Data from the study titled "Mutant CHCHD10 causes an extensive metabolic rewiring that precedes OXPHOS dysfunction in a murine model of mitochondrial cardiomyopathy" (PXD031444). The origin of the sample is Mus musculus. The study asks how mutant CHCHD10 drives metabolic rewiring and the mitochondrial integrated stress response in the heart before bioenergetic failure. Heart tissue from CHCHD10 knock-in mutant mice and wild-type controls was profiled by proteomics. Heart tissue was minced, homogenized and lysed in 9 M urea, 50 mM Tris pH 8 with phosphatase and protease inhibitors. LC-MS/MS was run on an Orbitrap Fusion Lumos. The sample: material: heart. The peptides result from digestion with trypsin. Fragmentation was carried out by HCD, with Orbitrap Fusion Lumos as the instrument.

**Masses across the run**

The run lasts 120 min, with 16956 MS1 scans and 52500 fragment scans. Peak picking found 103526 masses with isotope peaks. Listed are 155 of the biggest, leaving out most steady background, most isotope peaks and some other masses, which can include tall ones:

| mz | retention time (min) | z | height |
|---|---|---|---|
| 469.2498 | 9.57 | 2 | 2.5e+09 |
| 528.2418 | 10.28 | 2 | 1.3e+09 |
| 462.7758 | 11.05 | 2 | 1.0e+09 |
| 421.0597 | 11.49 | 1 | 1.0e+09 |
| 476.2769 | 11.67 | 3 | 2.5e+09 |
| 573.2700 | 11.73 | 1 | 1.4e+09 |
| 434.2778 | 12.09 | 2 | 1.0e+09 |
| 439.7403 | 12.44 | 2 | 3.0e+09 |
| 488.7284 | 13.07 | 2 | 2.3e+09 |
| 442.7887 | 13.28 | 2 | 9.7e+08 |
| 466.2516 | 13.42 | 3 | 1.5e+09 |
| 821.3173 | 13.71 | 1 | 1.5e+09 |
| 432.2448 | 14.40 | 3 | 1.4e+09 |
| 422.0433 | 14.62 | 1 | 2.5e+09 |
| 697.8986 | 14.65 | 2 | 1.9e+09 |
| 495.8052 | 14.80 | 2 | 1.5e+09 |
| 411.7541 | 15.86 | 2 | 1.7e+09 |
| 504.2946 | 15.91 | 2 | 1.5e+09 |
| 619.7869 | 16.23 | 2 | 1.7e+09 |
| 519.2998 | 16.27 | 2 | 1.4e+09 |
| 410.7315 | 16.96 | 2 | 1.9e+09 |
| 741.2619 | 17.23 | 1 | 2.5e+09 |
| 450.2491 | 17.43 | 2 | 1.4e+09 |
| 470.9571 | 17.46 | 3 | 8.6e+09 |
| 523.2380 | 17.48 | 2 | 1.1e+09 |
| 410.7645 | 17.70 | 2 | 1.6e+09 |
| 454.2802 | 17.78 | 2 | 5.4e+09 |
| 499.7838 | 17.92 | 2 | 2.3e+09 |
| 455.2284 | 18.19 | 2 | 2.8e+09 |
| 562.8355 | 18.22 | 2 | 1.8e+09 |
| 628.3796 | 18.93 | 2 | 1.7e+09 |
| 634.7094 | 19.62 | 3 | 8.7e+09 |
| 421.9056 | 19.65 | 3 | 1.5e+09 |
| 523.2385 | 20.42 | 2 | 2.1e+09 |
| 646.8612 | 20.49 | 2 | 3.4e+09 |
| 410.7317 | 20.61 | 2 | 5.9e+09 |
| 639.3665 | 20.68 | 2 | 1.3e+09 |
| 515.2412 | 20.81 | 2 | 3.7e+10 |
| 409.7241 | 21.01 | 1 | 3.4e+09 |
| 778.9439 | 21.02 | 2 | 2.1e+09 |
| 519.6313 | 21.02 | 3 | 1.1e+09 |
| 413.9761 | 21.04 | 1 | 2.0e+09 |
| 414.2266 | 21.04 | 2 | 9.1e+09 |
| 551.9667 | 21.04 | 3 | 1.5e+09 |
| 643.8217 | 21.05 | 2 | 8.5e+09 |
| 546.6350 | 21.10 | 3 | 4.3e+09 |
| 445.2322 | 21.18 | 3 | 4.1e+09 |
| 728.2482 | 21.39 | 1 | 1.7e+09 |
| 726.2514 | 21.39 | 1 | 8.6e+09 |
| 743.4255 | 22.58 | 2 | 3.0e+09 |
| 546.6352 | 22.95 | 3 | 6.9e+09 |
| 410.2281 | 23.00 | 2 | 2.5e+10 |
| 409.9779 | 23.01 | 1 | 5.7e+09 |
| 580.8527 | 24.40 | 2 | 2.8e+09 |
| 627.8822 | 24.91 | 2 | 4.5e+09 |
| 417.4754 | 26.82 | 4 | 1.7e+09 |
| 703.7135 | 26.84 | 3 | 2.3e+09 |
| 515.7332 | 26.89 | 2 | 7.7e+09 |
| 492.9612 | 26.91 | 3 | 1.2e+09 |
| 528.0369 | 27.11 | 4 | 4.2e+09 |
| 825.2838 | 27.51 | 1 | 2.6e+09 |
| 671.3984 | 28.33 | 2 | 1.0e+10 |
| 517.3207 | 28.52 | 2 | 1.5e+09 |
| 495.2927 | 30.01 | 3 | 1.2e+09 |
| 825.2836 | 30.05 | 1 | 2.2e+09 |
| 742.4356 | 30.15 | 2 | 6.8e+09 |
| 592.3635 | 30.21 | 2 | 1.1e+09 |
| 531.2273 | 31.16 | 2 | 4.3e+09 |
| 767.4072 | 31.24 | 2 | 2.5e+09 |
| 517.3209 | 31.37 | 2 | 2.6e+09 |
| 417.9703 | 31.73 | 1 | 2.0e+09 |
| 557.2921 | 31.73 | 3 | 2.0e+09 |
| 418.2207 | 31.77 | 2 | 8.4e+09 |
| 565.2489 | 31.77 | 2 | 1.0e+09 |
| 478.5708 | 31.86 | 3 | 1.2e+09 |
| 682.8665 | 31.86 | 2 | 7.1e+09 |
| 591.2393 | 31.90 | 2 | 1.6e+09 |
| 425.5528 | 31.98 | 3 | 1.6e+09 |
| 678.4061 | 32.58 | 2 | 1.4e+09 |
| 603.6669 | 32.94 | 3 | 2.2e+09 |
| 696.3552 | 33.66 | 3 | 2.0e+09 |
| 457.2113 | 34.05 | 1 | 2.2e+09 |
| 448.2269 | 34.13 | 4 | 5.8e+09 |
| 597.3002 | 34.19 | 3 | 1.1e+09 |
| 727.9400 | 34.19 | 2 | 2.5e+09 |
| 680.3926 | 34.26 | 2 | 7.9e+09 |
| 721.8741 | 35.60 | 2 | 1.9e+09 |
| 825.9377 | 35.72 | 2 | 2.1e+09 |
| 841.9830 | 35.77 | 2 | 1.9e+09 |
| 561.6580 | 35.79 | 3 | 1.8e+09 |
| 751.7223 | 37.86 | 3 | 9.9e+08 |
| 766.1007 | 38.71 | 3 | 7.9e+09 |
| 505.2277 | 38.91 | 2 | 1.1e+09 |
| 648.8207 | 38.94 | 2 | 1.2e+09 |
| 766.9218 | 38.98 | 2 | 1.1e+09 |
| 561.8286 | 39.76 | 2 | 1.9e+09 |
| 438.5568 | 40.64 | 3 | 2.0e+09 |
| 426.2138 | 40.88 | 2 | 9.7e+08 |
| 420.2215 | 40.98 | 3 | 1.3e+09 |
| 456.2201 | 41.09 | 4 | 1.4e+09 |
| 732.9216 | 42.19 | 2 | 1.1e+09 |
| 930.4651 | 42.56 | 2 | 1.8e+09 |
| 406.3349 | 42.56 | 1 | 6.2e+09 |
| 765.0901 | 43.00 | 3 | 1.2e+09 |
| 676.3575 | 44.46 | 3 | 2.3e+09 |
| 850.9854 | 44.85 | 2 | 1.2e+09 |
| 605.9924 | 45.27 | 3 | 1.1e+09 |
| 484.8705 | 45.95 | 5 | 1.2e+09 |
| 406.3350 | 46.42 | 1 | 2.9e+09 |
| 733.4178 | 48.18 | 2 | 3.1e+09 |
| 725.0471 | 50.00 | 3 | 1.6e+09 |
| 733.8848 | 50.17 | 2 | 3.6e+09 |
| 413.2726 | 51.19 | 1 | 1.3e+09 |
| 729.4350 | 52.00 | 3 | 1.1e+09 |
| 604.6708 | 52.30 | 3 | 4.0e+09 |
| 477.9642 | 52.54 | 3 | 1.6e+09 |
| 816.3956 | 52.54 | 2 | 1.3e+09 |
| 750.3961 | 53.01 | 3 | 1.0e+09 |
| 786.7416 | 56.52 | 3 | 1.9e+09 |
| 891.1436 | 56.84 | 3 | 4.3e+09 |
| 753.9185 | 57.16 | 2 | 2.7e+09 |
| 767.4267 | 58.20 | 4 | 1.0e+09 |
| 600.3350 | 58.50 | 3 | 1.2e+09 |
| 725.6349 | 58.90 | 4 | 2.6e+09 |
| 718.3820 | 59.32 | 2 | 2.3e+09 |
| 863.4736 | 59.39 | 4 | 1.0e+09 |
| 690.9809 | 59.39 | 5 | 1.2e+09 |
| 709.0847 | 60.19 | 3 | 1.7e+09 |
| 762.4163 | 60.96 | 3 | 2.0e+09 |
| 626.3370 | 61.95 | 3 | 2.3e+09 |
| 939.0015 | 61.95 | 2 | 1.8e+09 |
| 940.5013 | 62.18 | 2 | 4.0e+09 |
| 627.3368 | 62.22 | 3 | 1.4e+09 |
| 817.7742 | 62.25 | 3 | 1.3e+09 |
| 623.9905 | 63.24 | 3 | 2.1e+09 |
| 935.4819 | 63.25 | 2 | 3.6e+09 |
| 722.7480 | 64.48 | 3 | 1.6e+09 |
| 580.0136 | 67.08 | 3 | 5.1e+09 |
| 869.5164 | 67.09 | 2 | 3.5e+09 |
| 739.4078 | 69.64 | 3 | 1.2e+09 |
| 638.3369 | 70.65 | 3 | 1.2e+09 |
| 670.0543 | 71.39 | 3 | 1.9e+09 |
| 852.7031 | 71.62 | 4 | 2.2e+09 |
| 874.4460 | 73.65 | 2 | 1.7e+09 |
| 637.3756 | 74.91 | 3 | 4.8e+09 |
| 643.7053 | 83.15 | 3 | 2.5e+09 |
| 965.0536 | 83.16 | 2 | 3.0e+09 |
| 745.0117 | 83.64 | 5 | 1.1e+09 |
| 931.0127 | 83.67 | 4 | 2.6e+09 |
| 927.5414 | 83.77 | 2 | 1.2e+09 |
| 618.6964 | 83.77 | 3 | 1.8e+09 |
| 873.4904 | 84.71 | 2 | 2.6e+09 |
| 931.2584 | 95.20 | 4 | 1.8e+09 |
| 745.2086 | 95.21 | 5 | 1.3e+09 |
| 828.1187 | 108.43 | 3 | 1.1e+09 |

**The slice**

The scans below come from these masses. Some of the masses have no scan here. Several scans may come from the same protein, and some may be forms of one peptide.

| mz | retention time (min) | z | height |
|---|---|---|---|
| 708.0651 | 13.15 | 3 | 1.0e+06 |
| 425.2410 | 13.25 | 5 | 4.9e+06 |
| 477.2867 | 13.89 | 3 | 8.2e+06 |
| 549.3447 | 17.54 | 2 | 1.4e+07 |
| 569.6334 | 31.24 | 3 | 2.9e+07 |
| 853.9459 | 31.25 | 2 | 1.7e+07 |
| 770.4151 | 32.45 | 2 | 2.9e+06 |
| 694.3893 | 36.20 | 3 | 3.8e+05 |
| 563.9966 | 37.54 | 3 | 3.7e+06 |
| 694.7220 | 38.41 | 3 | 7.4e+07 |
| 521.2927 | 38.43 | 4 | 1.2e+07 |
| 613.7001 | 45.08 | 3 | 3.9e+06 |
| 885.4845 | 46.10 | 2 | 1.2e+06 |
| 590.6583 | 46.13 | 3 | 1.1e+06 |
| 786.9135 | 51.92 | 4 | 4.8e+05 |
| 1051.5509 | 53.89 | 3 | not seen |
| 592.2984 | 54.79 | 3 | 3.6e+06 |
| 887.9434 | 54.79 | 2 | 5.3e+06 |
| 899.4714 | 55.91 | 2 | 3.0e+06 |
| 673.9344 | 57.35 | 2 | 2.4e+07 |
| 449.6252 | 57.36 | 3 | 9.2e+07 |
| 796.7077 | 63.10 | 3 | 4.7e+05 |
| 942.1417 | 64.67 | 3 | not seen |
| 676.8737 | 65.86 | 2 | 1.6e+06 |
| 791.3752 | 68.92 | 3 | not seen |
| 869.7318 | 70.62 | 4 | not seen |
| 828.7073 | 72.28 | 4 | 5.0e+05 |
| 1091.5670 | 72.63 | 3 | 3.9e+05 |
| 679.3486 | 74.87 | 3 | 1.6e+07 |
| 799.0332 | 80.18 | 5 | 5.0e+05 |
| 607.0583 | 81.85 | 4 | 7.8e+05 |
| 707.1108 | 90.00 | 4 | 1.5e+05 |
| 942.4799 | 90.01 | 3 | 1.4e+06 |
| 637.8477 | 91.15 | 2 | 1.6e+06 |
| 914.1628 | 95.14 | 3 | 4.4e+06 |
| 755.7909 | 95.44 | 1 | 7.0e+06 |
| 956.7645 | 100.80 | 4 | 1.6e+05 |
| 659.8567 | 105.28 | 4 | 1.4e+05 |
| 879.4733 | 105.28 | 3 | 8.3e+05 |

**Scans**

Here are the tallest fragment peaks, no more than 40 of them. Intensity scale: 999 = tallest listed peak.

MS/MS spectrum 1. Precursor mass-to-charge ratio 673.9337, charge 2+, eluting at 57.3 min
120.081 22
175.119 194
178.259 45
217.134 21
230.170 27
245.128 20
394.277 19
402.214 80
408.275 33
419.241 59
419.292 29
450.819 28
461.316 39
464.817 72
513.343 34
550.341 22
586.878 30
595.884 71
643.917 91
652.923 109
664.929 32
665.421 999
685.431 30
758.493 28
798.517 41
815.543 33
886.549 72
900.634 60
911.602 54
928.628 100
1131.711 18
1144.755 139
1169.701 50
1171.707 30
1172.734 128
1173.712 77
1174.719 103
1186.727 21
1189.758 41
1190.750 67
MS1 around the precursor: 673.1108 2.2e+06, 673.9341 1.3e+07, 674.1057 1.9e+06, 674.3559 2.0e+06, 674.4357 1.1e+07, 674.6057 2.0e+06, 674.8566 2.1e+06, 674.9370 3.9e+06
Proposed peptide: [+304.2071]-RQILLPFR - 99%
Source protein: 2-oxoglutarate dehydrogenase complex component E1 (Ogdh, Q60597)
Peak annotations:
imm F	120.081
y1	175.119
int PF-CO	217.134
int PF	245.128
y3-NH3	402.214
b4++	408.275
y3	419.241
b1	461.316
b5++	464.817
b6++	513.343
b7++	586.878
p-H2O++	664.929
p-NH3++	665.421
b3-NH3	685.431
y6	758.493
b4-NH3	798.517
b4	815.543
y7	886.549
a5	900.634
b5-NH3	911.602
b5	928.628

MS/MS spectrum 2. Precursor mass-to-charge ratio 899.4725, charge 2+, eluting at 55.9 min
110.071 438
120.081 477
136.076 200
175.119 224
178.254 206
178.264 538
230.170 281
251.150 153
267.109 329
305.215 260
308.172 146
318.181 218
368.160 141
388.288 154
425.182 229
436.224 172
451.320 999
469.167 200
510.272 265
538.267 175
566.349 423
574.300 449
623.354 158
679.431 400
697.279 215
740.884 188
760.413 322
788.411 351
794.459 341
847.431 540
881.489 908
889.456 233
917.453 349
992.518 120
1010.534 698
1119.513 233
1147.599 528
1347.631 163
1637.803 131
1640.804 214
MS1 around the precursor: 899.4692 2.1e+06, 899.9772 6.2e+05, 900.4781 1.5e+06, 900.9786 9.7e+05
Proposed peptide: LGFYGLHESDLDK[+304.2071] - 99%
Source protein: 2-oxoglutarate dehydrogenase complex component E1 (Ogdh, Q60597)
Peak annotations:
imm H	110.071
imm F	120.081
imm Y	136.076
int LH	251.150
int HE	267.109
cleaved tag	305.215
int GLH	308.172
b3	318.181
int GFY	368.160
int GFYG	425.182
y1	451.320
int HESD	469.167
a5	510.272
b5	538.267
y2	566.349
y7++	574.300
y3	679.431
y10++	740.884
a7	760.413
b7	788.411
y4	794.459
y5	881.489
a8	889.456
b8	917.453
y6-H2O	992.518
y6	1010.534
b10	1119.513
y7	1147.599
b12	1347.631

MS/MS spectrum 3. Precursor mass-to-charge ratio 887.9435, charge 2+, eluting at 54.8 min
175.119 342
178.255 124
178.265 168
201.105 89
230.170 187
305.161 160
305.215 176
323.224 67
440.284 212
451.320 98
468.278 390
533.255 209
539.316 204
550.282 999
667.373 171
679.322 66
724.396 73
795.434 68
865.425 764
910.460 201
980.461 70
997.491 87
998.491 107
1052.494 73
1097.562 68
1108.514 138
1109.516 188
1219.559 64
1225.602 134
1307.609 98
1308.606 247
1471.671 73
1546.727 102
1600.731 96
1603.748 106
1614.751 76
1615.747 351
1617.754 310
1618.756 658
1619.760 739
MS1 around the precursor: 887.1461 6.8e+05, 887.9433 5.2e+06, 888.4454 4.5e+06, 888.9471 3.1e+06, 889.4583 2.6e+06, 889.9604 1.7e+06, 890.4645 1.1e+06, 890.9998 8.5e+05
Proposed peptide: [+304.2071]-YAQGADSVEPMFR - 99%
Source protein: Protein argonaute-2 (Ago2, Q8CJG0) (or a close relative)
Peak annotations:
y1	175.119
y2-NH3	305.161
cleaved tag	305.215
a1	440.284
b1	468.278
y4-NH3	533.255
b2	539.316
y4	550.282
b3	667.373
y5	679.322
b4	724.396
b5	795.434
y7	865.425
b6	910.460
y8	980.461
b7	997.491
b7 M+1	998.491
y10	1108.514
y10 M+1	1109.516
b9	1225.602
y12	1307.609

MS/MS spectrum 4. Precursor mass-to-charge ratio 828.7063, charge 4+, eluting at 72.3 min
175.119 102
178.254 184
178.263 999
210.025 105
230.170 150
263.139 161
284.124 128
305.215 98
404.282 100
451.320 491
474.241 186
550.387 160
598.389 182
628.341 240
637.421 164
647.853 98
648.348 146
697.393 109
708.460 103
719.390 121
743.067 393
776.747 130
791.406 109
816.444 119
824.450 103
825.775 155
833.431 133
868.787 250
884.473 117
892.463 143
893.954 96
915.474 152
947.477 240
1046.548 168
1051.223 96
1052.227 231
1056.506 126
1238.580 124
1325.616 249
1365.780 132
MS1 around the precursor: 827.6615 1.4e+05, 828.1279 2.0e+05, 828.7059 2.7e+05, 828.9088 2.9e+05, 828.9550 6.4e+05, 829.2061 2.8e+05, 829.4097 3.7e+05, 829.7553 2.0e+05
Proposed peptide: [+304.2071]-VAADVK[+304.2071]EYERENVDTFEASVK[+304.2071] - 90%
Source protein: Serine/threonine-protein kinase PRP4 homolog (Prp4k, Q61136)
Peak annotations:
cleaved tag	305.215
b1	404.282
y1	451.320
y2	550.387
y3	637.421
y4	708.460
b14+++	743.067
b15+++	776.747
p-NH3++++	824.450
b16+++	825.775
b17+++	868.787
y17+++	884.473
b18+++	892.463

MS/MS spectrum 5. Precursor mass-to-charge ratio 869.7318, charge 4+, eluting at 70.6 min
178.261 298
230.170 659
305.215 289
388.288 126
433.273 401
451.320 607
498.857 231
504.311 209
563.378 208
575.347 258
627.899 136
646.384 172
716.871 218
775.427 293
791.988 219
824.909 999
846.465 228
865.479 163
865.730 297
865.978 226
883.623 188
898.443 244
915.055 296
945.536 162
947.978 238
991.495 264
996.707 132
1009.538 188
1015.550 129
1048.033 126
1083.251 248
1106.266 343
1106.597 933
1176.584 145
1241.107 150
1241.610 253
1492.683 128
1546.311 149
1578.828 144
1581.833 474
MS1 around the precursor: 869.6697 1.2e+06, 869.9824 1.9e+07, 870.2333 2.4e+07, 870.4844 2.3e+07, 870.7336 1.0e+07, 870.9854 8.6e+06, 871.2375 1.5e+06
Proposed peptide: [+304.2071]-VGQTAFD[-18.0106]VADEDILGYLEELQK[+304.2071]K[+304.2071] - 10%; else [+304.2071]-VGQTAFDVAD[-18.0106]EDILGYLEELQK[+304.2071]K[+304.2071] - 10%; else [+304.2071]-VGQTAFDVADED[-18.0106]ILGYLEELQK[+304.2071]K[+304.2071] - 10%; else [+304.2071]-VGQT[-18.0106]AFDVADEDILGYLEELQK[+304.2071]K[+304.2071] - 5%; else anything else - 65%
The doubt is over which residue is modified.
Source protein: Protein phosphatase 1 regulatory subunit 12A (Ppp1r12a, Q9DBR7), if the peptide is right
Peak annotations (best match):
cleaved tag	305.215
y1	451.320
p-NH3++++	865.479
p-NH3++++ M+1	865.730
p-NH3++++ M+2	865.978
y2	883.623
y10++	915.055

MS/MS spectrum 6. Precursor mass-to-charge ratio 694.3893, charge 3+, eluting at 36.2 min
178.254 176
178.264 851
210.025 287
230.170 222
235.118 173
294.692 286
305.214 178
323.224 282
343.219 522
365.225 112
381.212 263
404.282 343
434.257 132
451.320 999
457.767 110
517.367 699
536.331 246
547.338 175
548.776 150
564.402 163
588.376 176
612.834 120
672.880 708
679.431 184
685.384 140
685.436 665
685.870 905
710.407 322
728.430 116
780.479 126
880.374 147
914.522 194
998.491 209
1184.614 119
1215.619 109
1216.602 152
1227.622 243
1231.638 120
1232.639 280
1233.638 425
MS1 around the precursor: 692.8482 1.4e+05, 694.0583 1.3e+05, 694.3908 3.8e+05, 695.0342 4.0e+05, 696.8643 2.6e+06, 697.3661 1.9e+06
Proposed peptide: [+304.2071]-VIPENGPAAQDPHK[+304.2071] - 90%
Source protein: 2-oxoglutarate dehydrogenase complex component E1 (Ogdh, Q60597)
Peak annotations:
y2++	294.692
cleaved tag	305.214
y3++	343.219
b1	404.282
y1	451.320
b2	517.367
y2	588.376
y9++	612.834
y3	685.436
b6	914.522

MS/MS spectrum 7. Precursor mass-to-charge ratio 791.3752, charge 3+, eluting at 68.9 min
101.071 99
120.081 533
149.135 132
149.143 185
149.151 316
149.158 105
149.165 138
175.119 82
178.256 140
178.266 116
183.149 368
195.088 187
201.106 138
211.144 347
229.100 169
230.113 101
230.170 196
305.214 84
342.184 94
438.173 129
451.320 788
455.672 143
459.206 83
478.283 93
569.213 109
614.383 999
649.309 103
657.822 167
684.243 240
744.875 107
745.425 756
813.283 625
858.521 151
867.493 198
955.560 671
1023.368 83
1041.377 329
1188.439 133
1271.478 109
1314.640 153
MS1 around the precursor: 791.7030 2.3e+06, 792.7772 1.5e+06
Proposed peptide: GHNEMDEPMFTQPLMYK[+304.2071] - 99%
Source protein: 2-oxoglutarate dehydrogenase complex component E1 (Ogdh, Q60597)
Peak annotations:
imm Q	101.071
imm F	120.081
int PL-CO	183.149
b2	195.088
int PM-CO	201.106
int PL	211.144
int PM	229.100
int TQ	230.113
cleaved tag	305.214
int PLM	342.184
b4	438.173
y1	451.320
b8++	455.672
y5++	478.283
b5	569.213
y2	614.383
b6	684.243
y3	745.425
b7	813.283
y5	955.560
b9-H2O	1023.368
b9	1041.377
b10	1188.439
b11-H2O	1271.478

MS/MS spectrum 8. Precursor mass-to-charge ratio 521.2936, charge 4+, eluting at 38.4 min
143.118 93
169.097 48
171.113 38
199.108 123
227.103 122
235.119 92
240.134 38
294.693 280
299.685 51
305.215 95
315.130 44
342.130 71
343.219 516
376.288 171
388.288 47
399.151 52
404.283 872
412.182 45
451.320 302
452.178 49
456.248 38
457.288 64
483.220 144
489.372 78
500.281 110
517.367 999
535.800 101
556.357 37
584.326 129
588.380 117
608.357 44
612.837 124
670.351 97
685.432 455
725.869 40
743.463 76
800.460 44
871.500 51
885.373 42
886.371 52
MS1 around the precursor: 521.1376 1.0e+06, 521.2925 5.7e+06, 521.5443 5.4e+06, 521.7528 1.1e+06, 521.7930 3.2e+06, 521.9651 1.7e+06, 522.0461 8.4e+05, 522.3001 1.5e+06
Against scan 6, the neutral mass is about 1.00 Da heavier. Recurring here: that scan's b1, b2, y1, y2, y2++, y3, y3++ and y9++.
Proposed peptide: [+304.2071]-VIPEN[+0.9840]GPAAQDPHK[+304.2071] - 99%
Source protein: 2-oxoglutarate dehydrogenase complex component E1 (Ogdh, Q60597)
Peak annotations:
int PA	169.097
int PE-CO	199.108
int PE	227.103
int PH	235.119
int PAA	240.134
y2++	294.693
cleaved tag	305.215
int AQD	315.130
int PEN[+0.9840]	342.130
y3++	343.219
a1	376.288
int PEN[+0.9840]G	399.151
b1	404.283
int AQDP	412.182
y1	451.320
y5-NH3++	456.248
int PAAQD	483.220
a2	489.372
y6++	500.281
b2	517.367
y7++	535.800
y8++	584.326
y2	588.380
y9++	612.837
y10++	670.351
y3	685.432
y11-H2O++	725.869
b4	743.463
y4	800.460

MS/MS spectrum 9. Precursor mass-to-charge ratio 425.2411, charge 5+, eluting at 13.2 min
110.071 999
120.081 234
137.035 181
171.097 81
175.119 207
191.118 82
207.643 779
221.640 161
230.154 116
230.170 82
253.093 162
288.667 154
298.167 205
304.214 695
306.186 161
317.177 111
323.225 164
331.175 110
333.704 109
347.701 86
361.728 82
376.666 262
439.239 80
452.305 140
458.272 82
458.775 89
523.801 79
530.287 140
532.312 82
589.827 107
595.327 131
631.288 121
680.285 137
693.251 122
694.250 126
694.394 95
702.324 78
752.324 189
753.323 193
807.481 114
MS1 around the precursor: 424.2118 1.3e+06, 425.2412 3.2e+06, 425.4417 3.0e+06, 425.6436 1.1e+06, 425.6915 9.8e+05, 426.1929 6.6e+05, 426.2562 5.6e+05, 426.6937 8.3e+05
Proposed peptide: [+304.2071]-H[+15.9949]HVLHDQNVDK[+304.2071]R - 60%; else [+304.2071]-HH[+15.9949]VLHDQNVDK[+304.2071]R - 15%; else anything else - 25%
The doubt is over which residue is modified.
Source protein: 2-oxoglutarate dehydrogenase complex component E1 (Ogdh, Q60597), if the peptide is right
Peak annotations (best match):
imm H	110.071
y1	175.119
int HD	253.093
b2++	298.167
y2++	304.214
b3++	347.701
y3++	361.728
y8+++	439.239
b1	458.272
y6-NH3++	523.801
b6++	530.287
y6++	532.312
y7++	589.827
b2	595.327
b3	694.394
b4	807.481

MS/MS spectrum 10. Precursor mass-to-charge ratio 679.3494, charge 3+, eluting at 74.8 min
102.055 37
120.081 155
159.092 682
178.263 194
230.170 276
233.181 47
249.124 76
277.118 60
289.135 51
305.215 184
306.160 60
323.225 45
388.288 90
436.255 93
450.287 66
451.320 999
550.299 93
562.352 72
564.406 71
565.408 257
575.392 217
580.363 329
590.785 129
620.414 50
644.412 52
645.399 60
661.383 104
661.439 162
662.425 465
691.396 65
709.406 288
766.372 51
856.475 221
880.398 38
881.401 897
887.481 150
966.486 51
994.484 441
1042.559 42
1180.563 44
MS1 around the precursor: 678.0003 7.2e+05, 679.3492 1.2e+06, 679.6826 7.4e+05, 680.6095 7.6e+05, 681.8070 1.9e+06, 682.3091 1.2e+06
Proposed peptide: [+304.2071]-MNESDIWFEEK[+304.2071] - 99%
Source protein: Sorting nexin-1 (Snx1, Q9WV80)
Peak annotations:
imm E	102.055
imm F	120.081
imm W	159.092
int FE-CO	249.124
int FE	277.118
cleaved tag	305.215
b1	436.255
y1	451.320
b2	550.299
y2-H2O	562.352
y2	580.363
y3-H2O	691.396
y3	709.406
b4	766.372
y4	856.475
b5	881.401
a6	966.486
b6	994.484
y5	1042.559
b7	1180.563

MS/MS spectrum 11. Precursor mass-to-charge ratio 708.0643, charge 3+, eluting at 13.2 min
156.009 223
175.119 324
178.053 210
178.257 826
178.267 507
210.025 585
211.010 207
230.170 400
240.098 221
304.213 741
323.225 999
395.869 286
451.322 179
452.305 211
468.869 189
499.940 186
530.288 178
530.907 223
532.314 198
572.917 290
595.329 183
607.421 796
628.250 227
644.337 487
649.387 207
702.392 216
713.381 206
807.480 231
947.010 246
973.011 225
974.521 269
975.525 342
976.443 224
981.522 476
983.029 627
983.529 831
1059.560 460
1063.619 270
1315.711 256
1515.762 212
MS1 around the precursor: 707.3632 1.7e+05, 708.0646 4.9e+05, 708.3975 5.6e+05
Proposed peptide: [+304.2071]-HH[+15.9949]VLHDQNVDK[+304.2071]R - 20%; else [+304.2071]-H[+15.9949]HVLHDQNVDK[+304.2071]R - 20%; else anything else - 60%
The doubt is over which residue is modified.
Source protein: 2-oxoglutarate dehydrogenase complex component E1 (Ogdh, Q60597), if the peptide is right
Peak annotations (best match):
y1	175.119
y2++	304.213
b6++	530.288
y6++	532.314
b2	595.329
y2	607.421
p-NH3+++	702.392
b4	807.480
b6	1059.560
y6	1063.619
y8	1315.711
b10	1515.762

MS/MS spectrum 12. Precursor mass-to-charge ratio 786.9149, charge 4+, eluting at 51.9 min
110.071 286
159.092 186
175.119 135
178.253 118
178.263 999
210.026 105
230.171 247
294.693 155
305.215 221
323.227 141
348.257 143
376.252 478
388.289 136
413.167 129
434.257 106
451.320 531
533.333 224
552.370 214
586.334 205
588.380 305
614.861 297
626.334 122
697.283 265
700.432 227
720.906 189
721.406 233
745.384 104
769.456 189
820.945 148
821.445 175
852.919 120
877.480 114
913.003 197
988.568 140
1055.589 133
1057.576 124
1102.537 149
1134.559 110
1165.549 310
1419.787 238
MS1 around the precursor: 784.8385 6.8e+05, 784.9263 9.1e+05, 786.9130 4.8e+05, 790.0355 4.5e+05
Proposed peptide: [+304.2071]-EAQK[+304.2071]YPN[+0.9840]AELAWC[+57.0215]QEEHK[+304.2071] - 98%
Source protein: 2-oxoglutarate dehydrogenase complex component E1 (Ogdh, Q60597)
Peak annotations:
imm H	110.071
imm W	159.092
y2++	294.693
cleaved tag	305.215
int PN[+0.9840]AE	413.167
b1	434.257
y1	451.320
b4++	533.333
y2	588.380
b5++	614.861
b7++	720.906
b7++ M+1	721.406
b9++	820.945
b9++ M+1	821.445
y11++	852.919
b10++	877.480
b11++	913.003
y6	1134.559

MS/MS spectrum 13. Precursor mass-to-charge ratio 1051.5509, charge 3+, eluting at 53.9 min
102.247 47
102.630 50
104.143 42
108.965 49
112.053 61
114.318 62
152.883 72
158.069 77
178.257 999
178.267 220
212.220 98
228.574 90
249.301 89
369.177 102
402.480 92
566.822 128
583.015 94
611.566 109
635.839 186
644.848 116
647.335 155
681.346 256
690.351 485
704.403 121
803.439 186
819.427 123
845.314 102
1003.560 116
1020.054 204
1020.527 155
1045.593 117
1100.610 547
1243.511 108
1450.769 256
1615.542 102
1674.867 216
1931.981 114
Proposed peptide: [+304.2071]-RQDDLISC[+57.0215]SVPSTTSTPTVTSAAGLQR - 90%
Source protein: Protein phosphatase 1 regulatory subunit 12A (Ppp1r12a, Q9DBR7)
Peak annotations:
b7++	566.822
y13-H2O++	635.839
y13++	644.848
b9-H2O++	681.346
b9++	690.351
b3	704.403
y8	803.439
b4	819.427
y10	1003.560
b6	1045.593
y11	1100.610
y17	1674.867

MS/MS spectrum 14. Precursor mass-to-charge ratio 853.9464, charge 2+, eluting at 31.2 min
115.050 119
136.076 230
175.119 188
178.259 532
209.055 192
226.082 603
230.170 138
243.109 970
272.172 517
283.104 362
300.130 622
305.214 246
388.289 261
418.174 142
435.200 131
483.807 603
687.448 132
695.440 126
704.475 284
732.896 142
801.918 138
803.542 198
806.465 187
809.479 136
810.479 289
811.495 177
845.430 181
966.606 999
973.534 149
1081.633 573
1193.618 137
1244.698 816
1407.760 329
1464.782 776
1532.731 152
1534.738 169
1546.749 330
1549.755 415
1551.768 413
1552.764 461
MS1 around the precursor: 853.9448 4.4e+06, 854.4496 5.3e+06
Proposed peptide: NQGYYDYVK[+304.2071]PR - 99%
Source protein: 2-oxoglutarate dehydrogenase complex component E1 (Ogdh, Q60597)
Peak annotations:
imm Y	136.076
y1	175.119
b2-NH3	226.082
b2	243.109
y2	272.172
b3-NH3	283.104
b3	300.130
cleaved tag	305.214
y5++	483.807
y3-NH3	687.448
int YVK[+304.2071]	695.440
y3	704.475
y9++	732.896
y4	803.542
p-NH3++	845.430
y5	966.606
y6	1081.633
y7	1244.698
y8	1407.760
y9	1464.782

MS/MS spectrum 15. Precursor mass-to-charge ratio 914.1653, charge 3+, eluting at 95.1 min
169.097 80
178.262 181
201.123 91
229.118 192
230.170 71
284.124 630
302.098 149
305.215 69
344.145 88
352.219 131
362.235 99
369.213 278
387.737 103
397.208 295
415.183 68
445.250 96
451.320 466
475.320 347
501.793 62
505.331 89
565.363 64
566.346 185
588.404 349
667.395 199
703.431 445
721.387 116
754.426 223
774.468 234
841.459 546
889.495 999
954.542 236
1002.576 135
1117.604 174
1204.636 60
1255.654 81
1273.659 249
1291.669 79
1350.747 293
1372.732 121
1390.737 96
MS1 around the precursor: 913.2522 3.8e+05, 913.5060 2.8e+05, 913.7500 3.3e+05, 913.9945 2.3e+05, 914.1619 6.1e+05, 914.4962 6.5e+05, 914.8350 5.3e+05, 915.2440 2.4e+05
Proposed peptide: [+304.2071]-GILDADLDSSVPADIISSTDK[+304.2071] - 99%
Source protein: 2-oxoglutarate dehydrogenase complex component E1 (Ogdh, Q60597)
Peak annotations:
int PA	169.097
int IS	201.123
int LD	229.118
int PAD	284.124
int DAD	302.098
cleaved tag	305.215
int DLD	344.145
b1	362.235
int PADI	397.208
int LDAD	415.183
y1	451.320
b2	475.320
y2	566.346
b3	588.404
y3	667.395
b4	703.431
y4	754.426
b5	774.468
y5	841.459
b6	889.495
y6	954.542
b7	1002.576
b8	1117.604
b9	1204.636
b10-H2O	1273.659
b10	1291.669
y10	1350.747
b11-H2O	1372.732
b11	1390.737

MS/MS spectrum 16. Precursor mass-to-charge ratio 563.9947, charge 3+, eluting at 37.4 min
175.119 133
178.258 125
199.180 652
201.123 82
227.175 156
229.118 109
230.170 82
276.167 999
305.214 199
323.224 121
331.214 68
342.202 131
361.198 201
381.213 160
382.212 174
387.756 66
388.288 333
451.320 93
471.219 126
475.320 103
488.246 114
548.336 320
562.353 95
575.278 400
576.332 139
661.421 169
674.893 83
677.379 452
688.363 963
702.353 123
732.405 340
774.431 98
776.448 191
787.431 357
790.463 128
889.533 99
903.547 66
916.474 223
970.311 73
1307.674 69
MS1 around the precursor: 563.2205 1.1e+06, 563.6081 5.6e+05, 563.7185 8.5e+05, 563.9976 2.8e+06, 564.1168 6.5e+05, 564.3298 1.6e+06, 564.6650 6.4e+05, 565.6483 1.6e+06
Proposed peptide: LIDK[+304.2071]EVISPDTR - 99%
Source protein: NADH-cytochrome b5 reductase 3 (Cyb5r3, Q9DCN2)
Peak annotations:
y1	175.119
a2	199.180
int IS	201.123
b2	227.175
int ID	229.118
y2	276.167
cleaved tag	305.214
b3	342.202
b4++	387.756
y4-NH3	471.219
y4	488.246
int DK[+304.2071]	548.336
int K[+304.2071]E	562.353
y5	575.278
int IDK[+304.2071]	661.421
y9++	674.893
int DK[+304.2071]E	677.379
y6	688.363
y10++	732.405
int DK[+304.2071]EV	776.448
y7	787.431
int IDK[+304.2071]E	790.463
b5	903.547
y8	916.474

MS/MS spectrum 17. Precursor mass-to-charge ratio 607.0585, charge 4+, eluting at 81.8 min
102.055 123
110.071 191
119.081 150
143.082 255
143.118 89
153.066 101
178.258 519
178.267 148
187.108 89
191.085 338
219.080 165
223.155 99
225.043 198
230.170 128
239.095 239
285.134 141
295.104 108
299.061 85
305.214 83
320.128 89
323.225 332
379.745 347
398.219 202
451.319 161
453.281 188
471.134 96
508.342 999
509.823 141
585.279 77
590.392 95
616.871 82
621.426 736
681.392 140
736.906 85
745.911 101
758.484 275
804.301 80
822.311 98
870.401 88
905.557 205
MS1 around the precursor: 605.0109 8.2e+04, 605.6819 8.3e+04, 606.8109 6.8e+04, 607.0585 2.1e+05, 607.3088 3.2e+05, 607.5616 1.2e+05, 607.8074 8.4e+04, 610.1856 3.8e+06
Proposed peptide: SMTC[+57.0215]PSTGLEEDVLFHIGK[+304.2071] - 99%
Source protein: 2-oxoglutarate dehydrogenase complex component E1 (Ogdh, Q60597)
Peak annotations:
imm E	102.055
imm H	110.071
a2	191.085
b2	219.080
int FH	285.134
cleaved tag	305.214
b3	320.128
y4++	379.745
int LFH	398.219
y1	451.319
y5++	453.281
y2	508.342
y6++	509.823
y8++	616.871
y3	621.426
y9++	681.392
y10-H2O++	736.906
y10++	745.911
y4	758.484
b8-H2O	804.301
b8	822.311
y5	905.557

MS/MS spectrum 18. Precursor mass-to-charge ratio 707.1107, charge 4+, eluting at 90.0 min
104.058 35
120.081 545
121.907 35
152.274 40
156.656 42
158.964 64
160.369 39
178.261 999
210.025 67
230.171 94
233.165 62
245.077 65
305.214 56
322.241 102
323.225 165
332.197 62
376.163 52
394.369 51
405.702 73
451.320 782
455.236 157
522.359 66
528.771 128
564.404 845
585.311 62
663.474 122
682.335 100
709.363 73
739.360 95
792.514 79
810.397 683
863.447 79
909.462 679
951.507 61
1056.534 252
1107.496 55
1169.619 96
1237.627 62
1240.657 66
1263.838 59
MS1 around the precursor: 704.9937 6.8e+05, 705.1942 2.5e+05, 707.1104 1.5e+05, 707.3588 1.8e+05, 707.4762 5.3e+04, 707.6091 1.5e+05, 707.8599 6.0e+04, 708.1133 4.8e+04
Proposed peptide: [+304.2071]-FDDGAVFLAAC[+57.0215]SSGDTDEVLK[+304.2071] - 99%
Source protein: Protein phosphatase 1 regulatory subunit 12A (Ppp1r12a, Q9DBR7)
Peak annotations:
imm F	120.081
int DE	245.077
cleaved tag	305.214
int FLA	332.197
y1	451.320
y2	564.404
y3	663.474
b3	682.335
b4	739.360
y4	792.514
b5	810.397
b6	909.462
b7	1056.534
b8	1169.619
b9	1240.657

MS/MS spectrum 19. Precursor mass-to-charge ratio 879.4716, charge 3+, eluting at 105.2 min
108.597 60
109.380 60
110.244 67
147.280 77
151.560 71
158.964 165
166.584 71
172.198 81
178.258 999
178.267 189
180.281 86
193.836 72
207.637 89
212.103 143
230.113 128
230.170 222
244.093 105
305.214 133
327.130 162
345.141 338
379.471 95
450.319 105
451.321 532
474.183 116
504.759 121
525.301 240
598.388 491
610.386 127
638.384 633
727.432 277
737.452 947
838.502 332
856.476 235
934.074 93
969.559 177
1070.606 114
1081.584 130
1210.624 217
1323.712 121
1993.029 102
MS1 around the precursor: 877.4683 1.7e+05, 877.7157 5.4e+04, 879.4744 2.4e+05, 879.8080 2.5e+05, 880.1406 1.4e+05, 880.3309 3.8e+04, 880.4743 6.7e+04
Proposed peptide: [+304.2071]-GYLVTQDELDQTLEEFK[+304.2071] - 99%
Source protein: DNA-directed RNA polymerases I, II, and III subunit RPABC1 (Polr2e, Q80UW8)
Peak annotations:
int TQ-H2O	212.103
int TQ	230.113
int QD	244.093
cleaved tag	305.214
int TQD-H2O	327.130
int TQD	345.141
y1	451.321
int TQDE	474.183
b2	525.301
y2	598.388
a3	610.386
b3	638.384
y3	727.432
b4	737.452
b5	838.502
y4	856.476
y5	969.559
y6	1070.606
b7	1081.584
b8	1210.624
b9	1323.712

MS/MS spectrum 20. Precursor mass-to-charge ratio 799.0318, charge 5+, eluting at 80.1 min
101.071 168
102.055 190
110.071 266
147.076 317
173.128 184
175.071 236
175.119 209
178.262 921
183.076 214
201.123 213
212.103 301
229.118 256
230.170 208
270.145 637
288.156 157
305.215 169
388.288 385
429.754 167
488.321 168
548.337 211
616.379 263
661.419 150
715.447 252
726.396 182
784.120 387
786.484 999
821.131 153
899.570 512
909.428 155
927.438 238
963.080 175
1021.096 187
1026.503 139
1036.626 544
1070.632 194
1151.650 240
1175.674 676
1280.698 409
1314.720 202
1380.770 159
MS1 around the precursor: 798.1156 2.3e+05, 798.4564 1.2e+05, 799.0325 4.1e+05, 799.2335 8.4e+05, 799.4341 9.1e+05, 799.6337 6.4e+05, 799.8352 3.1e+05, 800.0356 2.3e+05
Proposed peptide: SSLATM[+15.9949]AHAQSLVEAQPNVDK[+304.2071]LVEDHLAVQSLIR - 80%; else SSLATMAH[+15.9949]AQSLVEAQPNVDK[+304.2071]LVEDHLAVQSLIR - 10%
The doubt is over which residue is modified.
Source protein: 2-oxoglutarate dehydrogenase complex component E1 (Ogdh, Q60597)
Peak annotations (best match):
imm Q	101.071
imm E	102.055
imm H	110.071
a2	147.076
int SL-CO	173.128
b2	175.071
y1	175.119
int SL	201.123
int PN	212.103
int VE	229.118
b3-H2O	270.145
b3	288.156
cleaved tag	305.215
y4	488.321
int DK[+304.2071]	548.337
y5	616.379
int DK[+304.2071]L	661.419
y6	715.447
y18+++	784.120
y7	786.484
y8	899.570
y14++	963.080
y9	1036.626
y10	1151.650
y18++	1175.674
y11	1280.698
y22-NH3++	1380.770

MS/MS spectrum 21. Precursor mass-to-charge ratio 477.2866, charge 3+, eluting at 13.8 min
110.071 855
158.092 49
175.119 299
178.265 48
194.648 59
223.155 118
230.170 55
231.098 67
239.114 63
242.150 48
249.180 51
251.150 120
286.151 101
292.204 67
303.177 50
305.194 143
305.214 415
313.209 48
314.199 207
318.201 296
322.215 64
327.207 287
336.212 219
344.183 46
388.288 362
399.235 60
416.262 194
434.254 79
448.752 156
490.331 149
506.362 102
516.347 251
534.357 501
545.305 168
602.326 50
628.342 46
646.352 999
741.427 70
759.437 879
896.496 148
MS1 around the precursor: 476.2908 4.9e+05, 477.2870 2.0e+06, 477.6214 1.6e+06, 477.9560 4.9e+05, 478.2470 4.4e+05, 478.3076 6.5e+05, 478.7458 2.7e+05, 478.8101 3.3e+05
Proposed peptide: K[+304.2071]THLTELQR - 75%; else [+304.2071]-KTHLTELQR - 20%
The doubt is over which residue is modified.
Source protein: 2-oxoglutarate dehydrogenase complex component E1 (Ogdh, Q60597)
Peak annotations (best match):
imm H	110.071
y1-NH3	158.092
y1	175.119
int HL-CO	223.155
int TE	231.098
int TH	239.114
int LQ	242.150
int HL	251.150
y2-NH3	286.151
y2	303.177
cleaved tag	305.214
b3-H2O++	327.207
b3++	336.212
int LTE	344.183
y3-NH3	399.235
y3	416.262
y7++	448.752
a2	506.362
b2-H2O	516.347
b2	534.357
y4	545.305
y5-H2O	628.342
y5	646.352
y6-H2O	741.427
y6	759.437
y7	896.496

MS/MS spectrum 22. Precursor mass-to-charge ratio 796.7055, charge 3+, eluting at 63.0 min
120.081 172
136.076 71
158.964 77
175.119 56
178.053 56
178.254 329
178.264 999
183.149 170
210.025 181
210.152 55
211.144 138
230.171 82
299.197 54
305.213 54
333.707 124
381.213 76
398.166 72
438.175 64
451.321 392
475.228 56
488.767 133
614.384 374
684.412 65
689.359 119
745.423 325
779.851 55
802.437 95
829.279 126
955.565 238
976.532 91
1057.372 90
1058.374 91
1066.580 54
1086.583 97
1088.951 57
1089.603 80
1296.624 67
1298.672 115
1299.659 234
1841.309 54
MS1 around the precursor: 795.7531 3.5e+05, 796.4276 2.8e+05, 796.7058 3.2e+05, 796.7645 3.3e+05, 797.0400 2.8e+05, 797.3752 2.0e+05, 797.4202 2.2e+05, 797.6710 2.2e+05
Compared with scan 7, the neutral mass is about 15.99 Da heavier. Recurring here: that scan's b4, y1, y2, y3 and y5. Moved by the same mass: scan 7's b7 to 829.279, b9 to 1057.372.
Proposed peptide: GHNEM[+15.9949]DEPMFTQPLMYK[+304.2071] - 90%
Source protein: 2-oxoglutarate dehydrogenase complex component E1 (Ogdh, Q60597)
Peak annotations:
imm F	120.081
imm Y	136.076
cleaved tag	305.213
b4	438.175
y1	451.321
y2	614.384
y3	745.423
b7	829.279
y5	955.565
b9	1057.372
b9 M+1	1058.374

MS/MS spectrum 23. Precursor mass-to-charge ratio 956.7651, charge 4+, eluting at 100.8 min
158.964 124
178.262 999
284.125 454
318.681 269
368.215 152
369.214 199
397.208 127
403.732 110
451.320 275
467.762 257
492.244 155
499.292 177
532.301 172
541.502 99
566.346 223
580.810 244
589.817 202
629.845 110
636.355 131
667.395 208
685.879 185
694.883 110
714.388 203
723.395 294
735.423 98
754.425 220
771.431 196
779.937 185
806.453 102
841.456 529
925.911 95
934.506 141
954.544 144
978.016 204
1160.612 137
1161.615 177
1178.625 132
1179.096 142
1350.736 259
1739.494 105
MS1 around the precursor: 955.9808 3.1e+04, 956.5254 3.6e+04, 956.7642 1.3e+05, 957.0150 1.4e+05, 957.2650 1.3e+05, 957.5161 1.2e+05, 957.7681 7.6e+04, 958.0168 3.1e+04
Proposed peptide: not identified

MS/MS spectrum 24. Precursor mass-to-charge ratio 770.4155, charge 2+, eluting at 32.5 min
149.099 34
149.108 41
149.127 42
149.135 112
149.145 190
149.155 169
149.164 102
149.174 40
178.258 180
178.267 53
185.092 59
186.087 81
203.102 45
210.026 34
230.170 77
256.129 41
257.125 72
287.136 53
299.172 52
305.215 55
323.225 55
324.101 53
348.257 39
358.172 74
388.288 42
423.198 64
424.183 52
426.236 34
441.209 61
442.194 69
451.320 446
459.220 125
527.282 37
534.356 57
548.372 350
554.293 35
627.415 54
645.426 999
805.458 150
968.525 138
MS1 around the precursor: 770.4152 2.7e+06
Proposed peptide: TTANAIYC[+57.0215]PPK[+304.2071] - 99%
Source protein: 26S proteasome non-ATPase regulatory subunit 11 (Psmd11, Q8BG32)
Peak annotations:
b2-H2O	185.092
int AN	186.087
b2	203.102
b3-H2O	256.129
int ANA	257.125
int TAN	287.136
int NAI	299.172
cleaved tag	305.215
int YC[+57.0215]	324.101
int TANA	358.172
b5-H2O	441.209
b5-NH3	442.194
y1	451.320
b5	459.220
y2	548.372
b6-H2O	554.293
y3-H2O	627.415
y3	645.426
y4	805.458
y5	968.525

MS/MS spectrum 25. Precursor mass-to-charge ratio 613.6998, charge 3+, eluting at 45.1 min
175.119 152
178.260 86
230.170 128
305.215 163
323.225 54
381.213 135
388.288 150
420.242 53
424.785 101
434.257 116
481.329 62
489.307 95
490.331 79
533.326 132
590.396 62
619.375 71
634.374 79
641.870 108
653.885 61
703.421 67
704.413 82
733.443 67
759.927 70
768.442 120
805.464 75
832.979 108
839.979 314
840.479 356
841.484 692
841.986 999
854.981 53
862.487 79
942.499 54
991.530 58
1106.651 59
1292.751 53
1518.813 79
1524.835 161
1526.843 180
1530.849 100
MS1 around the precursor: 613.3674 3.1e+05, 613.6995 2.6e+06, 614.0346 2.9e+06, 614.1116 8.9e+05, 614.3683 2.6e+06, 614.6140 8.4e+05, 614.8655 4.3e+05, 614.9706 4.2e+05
Proposed peptide: [+304.2071]-ELSVEEQIK[+304.2071]R - 99%
Source protein: LIM domain and actin-binding protein 1 (Lima1, Q9ERG0)
Peak annotations:
y1	175.119
cleaved tag	305.215
y4++	424.785
b1	434.257
y5++	489.307
y2-NH3	590.396
b3	634.374
y9++	703.421
b4	733.443
b5	862.487
b6	991.530
y6	1106.651
y8	1292.751

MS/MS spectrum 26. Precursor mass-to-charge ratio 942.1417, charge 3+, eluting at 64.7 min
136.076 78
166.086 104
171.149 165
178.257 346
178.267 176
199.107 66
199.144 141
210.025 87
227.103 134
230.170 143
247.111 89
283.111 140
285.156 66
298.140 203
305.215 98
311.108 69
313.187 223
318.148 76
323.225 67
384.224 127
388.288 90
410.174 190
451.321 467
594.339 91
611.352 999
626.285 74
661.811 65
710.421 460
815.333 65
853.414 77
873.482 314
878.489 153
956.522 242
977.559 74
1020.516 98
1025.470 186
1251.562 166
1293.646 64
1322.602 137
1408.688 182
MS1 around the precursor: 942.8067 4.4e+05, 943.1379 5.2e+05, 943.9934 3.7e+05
Proposed peptide: VVNAPIFHVNSDDPEAVM[+15.9949]YVC[+57.0215]K[+304.2071] - 99%
Source protein: 2-oxoglutarate dehydrogenase complex component E1 (Ogdh, Q60597)
Peak annotations:
imm Y	136.076
a2	171.149
int PE-CO	199.107
b2	199.144
int PE	227.103
int VM[+15.9949]	247.111
int M[+15.9949]Y-CO	283.111
int VNA	285.156
int PEA	298.140
cleaved tag	305.215
int M[+15.9949]Y	311.108
b3	313.187
int AVM[+15.9949]	318.148
b4	384.224
int VM[+15.9949]Y	410.174
y1	451.321
int PIFHV	594.339
y2	611.352
y3	710.421
b16++	853.414
y4	873.482
b8	878.489
y5-CH4SO	956.522
b9	977.559
y5	1020.516
b13	1408.688

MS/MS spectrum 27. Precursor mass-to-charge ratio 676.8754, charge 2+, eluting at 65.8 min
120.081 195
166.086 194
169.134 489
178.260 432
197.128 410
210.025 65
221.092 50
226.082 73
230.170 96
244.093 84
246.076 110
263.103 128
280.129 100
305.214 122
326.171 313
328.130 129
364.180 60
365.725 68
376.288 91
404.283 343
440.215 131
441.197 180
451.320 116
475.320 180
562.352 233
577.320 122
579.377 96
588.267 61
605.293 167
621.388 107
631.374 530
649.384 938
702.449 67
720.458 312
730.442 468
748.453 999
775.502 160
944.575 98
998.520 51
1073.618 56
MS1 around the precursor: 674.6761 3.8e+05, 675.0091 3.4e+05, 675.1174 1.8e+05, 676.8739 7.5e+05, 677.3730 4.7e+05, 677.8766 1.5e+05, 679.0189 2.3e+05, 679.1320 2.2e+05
Proposed peptide: [+304.2071]-VASSVPVENF - 99%
Source protein: 2-oxoglutarate dehydrogenase complex component E1 (Ogdh, Q60597)
Peak annotations:
imm F	120.081
y1	166.086
int VP-CO	169.134
int VP	197.128
int EN-H2O	226.082
int EN	244.093
y2-NH3	263.103
y2	280.129
cleaved tag	305.214
int PVE	326.171
a1	376.288
b1	404.283
int PVEN	440.215
b2	475.320
b3	562.352
y5-NH3	588.267
y5	605.293
a4	621.388
b4-H2O	631.374
b4	649.384
a5	720.458
b5-H2O	730.442
b5	748.453
b7	944.575
b8	1073.618

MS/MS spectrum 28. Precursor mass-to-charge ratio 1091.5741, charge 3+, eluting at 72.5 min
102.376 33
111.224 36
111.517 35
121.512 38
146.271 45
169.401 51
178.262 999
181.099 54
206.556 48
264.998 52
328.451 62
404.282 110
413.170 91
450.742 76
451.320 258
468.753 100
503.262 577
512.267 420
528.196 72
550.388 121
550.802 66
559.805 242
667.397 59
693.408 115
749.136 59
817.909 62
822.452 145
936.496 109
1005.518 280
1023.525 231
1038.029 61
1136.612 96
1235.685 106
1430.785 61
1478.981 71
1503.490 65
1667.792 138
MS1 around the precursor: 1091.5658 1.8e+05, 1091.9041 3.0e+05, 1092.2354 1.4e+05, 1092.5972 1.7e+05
Proposed peptide: [+304.2071]-VSTTENSLVALSVPAEDDTC[+57.0215]NSQVK[+304.2071] - 90%
Source protein: LIM domain and actin-binding protein 1 (Lima1, Q9ERG0)
Peak annotations:
b1	404.282
y1	451.320
int PAEDD	528.196
y2	550.388
b4	693.408
b5	822.452
b6	936.496
b7-H2O	1005.518
b7	1023.525
b8	1136.612
b9	1235.685
y12	1667.792

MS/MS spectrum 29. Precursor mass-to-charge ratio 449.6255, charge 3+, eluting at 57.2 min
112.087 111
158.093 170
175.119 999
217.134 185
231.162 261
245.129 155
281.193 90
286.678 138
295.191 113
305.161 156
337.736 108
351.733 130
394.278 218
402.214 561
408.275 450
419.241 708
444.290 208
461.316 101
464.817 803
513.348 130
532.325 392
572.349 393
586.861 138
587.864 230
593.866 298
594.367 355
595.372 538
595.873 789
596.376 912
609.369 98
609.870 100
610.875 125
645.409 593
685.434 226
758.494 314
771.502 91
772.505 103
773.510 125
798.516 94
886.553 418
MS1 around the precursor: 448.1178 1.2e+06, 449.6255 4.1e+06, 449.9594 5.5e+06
Same neutral mass as scan 1, in a different charge state and at about the same time. The peaks in common include that scan's b1, b4++, b5++, b6++, y1, y3, y6 and y7.
Proposed peptide: [+304.2071]-RQILLPFR - 99%
Source protein: 2-oxoglutarate dehydrogenase complex component E1 (Ogdh, Q60597)
Peak annotations:
imm R-NH3	112.087
y1-NH3	158.093
y1	175.119
int PF-CO	217.134
b1++	231.162
int PF	245.129
b2-NH3++	286.678
b2++	295.191
y2-NH3	305.161
b3++	351.733
y3-NH3	402.214
b4++	408.275
y3	419.241
b1	461.316
b5++	464.817
b6++	513.348
y4	532.325
b2-NH3	572.349
y5	645.409
b3-NH3	685.434
y6	758.494
b4-NH3	798.516
y7	886.553

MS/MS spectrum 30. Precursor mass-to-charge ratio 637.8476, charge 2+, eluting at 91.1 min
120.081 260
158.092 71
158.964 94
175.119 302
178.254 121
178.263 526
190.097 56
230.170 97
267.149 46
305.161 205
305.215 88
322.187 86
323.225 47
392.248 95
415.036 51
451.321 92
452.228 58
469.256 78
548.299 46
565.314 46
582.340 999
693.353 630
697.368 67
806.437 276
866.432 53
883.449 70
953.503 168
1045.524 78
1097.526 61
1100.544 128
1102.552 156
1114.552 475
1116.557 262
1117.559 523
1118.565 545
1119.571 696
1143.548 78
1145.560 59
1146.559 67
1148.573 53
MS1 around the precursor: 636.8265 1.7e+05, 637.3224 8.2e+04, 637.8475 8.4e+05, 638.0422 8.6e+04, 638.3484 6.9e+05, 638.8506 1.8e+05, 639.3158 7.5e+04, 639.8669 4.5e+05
Proposed peptide: [+304.2071]-SWDIFFR - 99%
Source protein: 2-oxoglutarate dehydrogenase complex component E1 (Ogdh, Q60597)
Peak annotations:
imm F	120.081
y1-NH3	158.092
y1	175.119
y2-NH3	305.161
cleaved tag	305.215
y2	322.187
b1	392.248
y3-NH3	452.228
y3	469.256
y4-NH3	565.314
y4	582.340
b3	693.353
y5	697.368
b4	806.437
y6	883.449
b5	953.503

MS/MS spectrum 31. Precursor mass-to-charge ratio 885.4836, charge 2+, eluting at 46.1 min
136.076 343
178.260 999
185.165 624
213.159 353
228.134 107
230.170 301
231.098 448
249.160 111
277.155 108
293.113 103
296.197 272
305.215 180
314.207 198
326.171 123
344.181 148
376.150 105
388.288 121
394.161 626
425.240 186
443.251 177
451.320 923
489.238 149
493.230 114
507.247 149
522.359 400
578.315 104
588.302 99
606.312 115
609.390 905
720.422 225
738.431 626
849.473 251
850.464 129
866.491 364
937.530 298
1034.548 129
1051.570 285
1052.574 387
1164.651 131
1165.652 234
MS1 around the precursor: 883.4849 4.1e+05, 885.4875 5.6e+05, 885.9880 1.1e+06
Proposed peptide: VITEYLNAQESAK[+304.2071] - 99%
Source protein: Staphylococcal nuclease domain-containing protein 1 (Snd1, Q78PY7)
Peak annotations:
imm Y	136.076
a2	185.165
b2	213.159
int LN	228.134
int TE	231.098
int YL-CO	249.160
int YL	277.155
int EY	293.113
b3-H2O	296.197
cleaved tag	305.215
b3	314.207
int ITE-H2O	326.171
int ITE	344.181
int TEY-H2O	376.150
int TEY	394.161
b4-H2O	425.240
b4	443.251
y1	451.320
int ITEY	507.247
y2	522.359
a5	578.315
b5-H2O	588.302
b5	606.312
y3	609.390
y4-H2O	720.422
y4	738.431
y5	866.491
y6	937.530
y7-NH3	1034.548
y7	1051.570
y8	1164.651

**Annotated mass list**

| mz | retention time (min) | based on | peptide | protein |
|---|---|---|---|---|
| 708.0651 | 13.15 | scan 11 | [+304.2071]-HH[+15.9949]VLHDQNVDK[+304.2071]R (only a guess) | Ogdh, if the peptide is right |
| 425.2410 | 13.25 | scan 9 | [+304.2071]-H[+15.9949]HVLHDQNVDK[+304.2071]R (uncertain) | Ogdh, if the peptide is right |
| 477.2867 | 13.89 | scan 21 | K[+304.2071]THLTELQR (site uncertain) | Ogdh |
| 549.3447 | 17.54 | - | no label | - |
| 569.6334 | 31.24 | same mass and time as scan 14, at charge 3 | NQGYYDYVK[+304.2071]PR | Ogdh |
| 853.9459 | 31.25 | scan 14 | NQGYYDYVK[+304.2071]PR | Ogdh |
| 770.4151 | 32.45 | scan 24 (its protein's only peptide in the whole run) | TTANAIYC[+57.0215]PPK[+304.2071] | Psmd11 (rests on one peptide) |
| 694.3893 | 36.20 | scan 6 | [+304.2071]-VIPENGPAAQDPHK[+304.2071] | Ogdh |
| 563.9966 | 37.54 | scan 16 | LIDK[+304.2071]EVISPDTR | Cyb5r3 |
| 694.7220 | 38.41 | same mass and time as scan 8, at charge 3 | [+304.2071]-VIPEN[+0.9840]GPAAQDPHK[+304.2071] | Ogdh |
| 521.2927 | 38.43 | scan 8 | [+304.2071]-VIPEN[+0.9840]GPAAQDPHK[+304.2071] | Ogdh |
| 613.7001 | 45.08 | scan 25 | [+304.2071]-ELSVEEQIK[+304.2071]R | Lima1 |
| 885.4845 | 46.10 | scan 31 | VITEYLNAQESAK[+304.2071] | Snd1 |
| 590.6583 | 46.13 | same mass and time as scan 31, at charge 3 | VITEYLNAQESAK[+304.2071] | Snd1 |
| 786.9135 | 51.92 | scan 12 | [+304.2071]-EAQK[+304.2071]YPN[+0.9840]AELAWC[+57.0215]QEEHK[+304.2071] | Ogdh |
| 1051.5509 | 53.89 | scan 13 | [+304.2071]-RQDDLISC[+57.0215]SVPSTTSTPTVTSAAGLQR | Ppp1r12a |
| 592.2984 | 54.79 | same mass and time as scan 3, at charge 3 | [+304.2071]-YAQGADSVEPMFR | Ago2 (or a close relative) |
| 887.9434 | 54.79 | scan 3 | [+304.2071]-YAQGADSVEPMFR | Ago2 (or a close relative) |
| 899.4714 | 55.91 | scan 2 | LGFYGLHESDLDK[+304.2071] | Ogdh |
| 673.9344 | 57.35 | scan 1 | [+304.2071]-RQILLPFR | Ogdh |
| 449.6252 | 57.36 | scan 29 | [+304.2071]-RQILLPFR | Ogdh |
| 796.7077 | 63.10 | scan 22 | GHNEM[+15.9949]DEPMFTQPLMYK[+304.2071] | Ogdh |
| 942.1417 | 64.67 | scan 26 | VVNAPIFHVNSDDPEAVM[+15.9949]YVC[+57.0215]K[+304.2071] | Ogdh |
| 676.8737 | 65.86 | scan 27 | [+304.2071]-VASSVPVENF | Ogdh |
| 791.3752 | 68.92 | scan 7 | GHNEMDEPMFTQPLMYK[+304.2071] | Ogdh |
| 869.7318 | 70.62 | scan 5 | [+304.2071]-VGQTAFD[-18.0106]VADEDILGYLEELQK[+304.2071]K[+304.2071] (only a guess) | Ppp1r12a, if the peptide is right |
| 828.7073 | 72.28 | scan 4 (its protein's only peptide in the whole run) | [+304.2071]-VAADVK[+304.2071]EYERENVDTFEASVK[+304.2071] | Prp4k (rests on one peptide) |
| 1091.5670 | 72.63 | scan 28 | [+304.2071]-VSTTENSLVALSVPAEDDTC[+57.0215]NSQVK[+304.2071] | Lima1 |
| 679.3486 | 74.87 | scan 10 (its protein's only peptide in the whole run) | [+304.2071]-MNESDIWFEEK[+304.2071] | Snx1 (rests on one peptide) |
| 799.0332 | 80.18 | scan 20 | SSLATM[+15.9949]AHAQSLVEAQPNVDK[+304.2071]LVEDHLAVQSLIR (site uncertain) | Ogdh |
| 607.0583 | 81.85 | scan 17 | SMTC[+57.0215]PSTGLEEDVLFHIGK[+304.2071] | Ogdh |
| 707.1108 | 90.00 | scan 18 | [+304.2071]-FDDGAVFLAAC[+57.0215]SSGDTDEVLK[+304.2071] | Ppp1r12a |
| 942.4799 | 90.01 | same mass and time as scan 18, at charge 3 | [+304.2071]-FDDGAVFLAAC[+57.0215]SSGDTDEVLK[+304.2071] | Ppp1r12a |
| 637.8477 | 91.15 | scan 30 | [+304.2071]-SWDIFFR | Ogdh |
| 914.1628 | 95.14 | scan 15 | [+304.2071]-GILDADLDSSVPADIISSTDK[+304.2071] | Ogdh |
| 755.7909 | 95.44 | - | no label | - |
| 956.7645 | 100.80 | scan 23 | no label | - |
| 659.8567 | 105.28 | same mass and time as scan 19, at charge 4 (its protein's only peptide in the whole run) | [+304.2071]-GYLVTQDELDQTLEEFK[+304.2071] | Polr2e (rests on one peptide) |
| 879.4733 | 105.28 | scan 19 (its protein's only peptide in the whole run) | [+304.2071]-GYLVTQDELDQTLEEFK[+304.2071] | Polr2e (rests on one peptide) |

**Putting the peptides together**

- Scans 1, 2, 6, 7, 8, 12, 14, 15, 17, 20, 21, 22, 26, 27, 29 and 30: 13 peptides of 2-oxoglutarate dehydrogenase complex component E1 (Ogdh, Q60597). These scans cover residues 75-81, 102-135, 151-184, 467-488, 512-528, 601-629, 844-851, 884-897, 944-972 and 1000-1008 of its 1023 residues. Scans 9 and 11 may belong here too.
- Scans 13 and 18: 2 peptides of Protein phosphatase 1 regulatory subunit 12A (Ppp1r12a, Q9DBR7). These scans cover residues 38-58 and 558-584 of its 1029 residues. Scan 5 may belong here too.
- Scans 25 and 28: 2 peptides of LIM domain and actin-binding protein 1 (Lima1, Q9ERG0). These scans cover residues 323-347 and 733-742 of its 753 residues.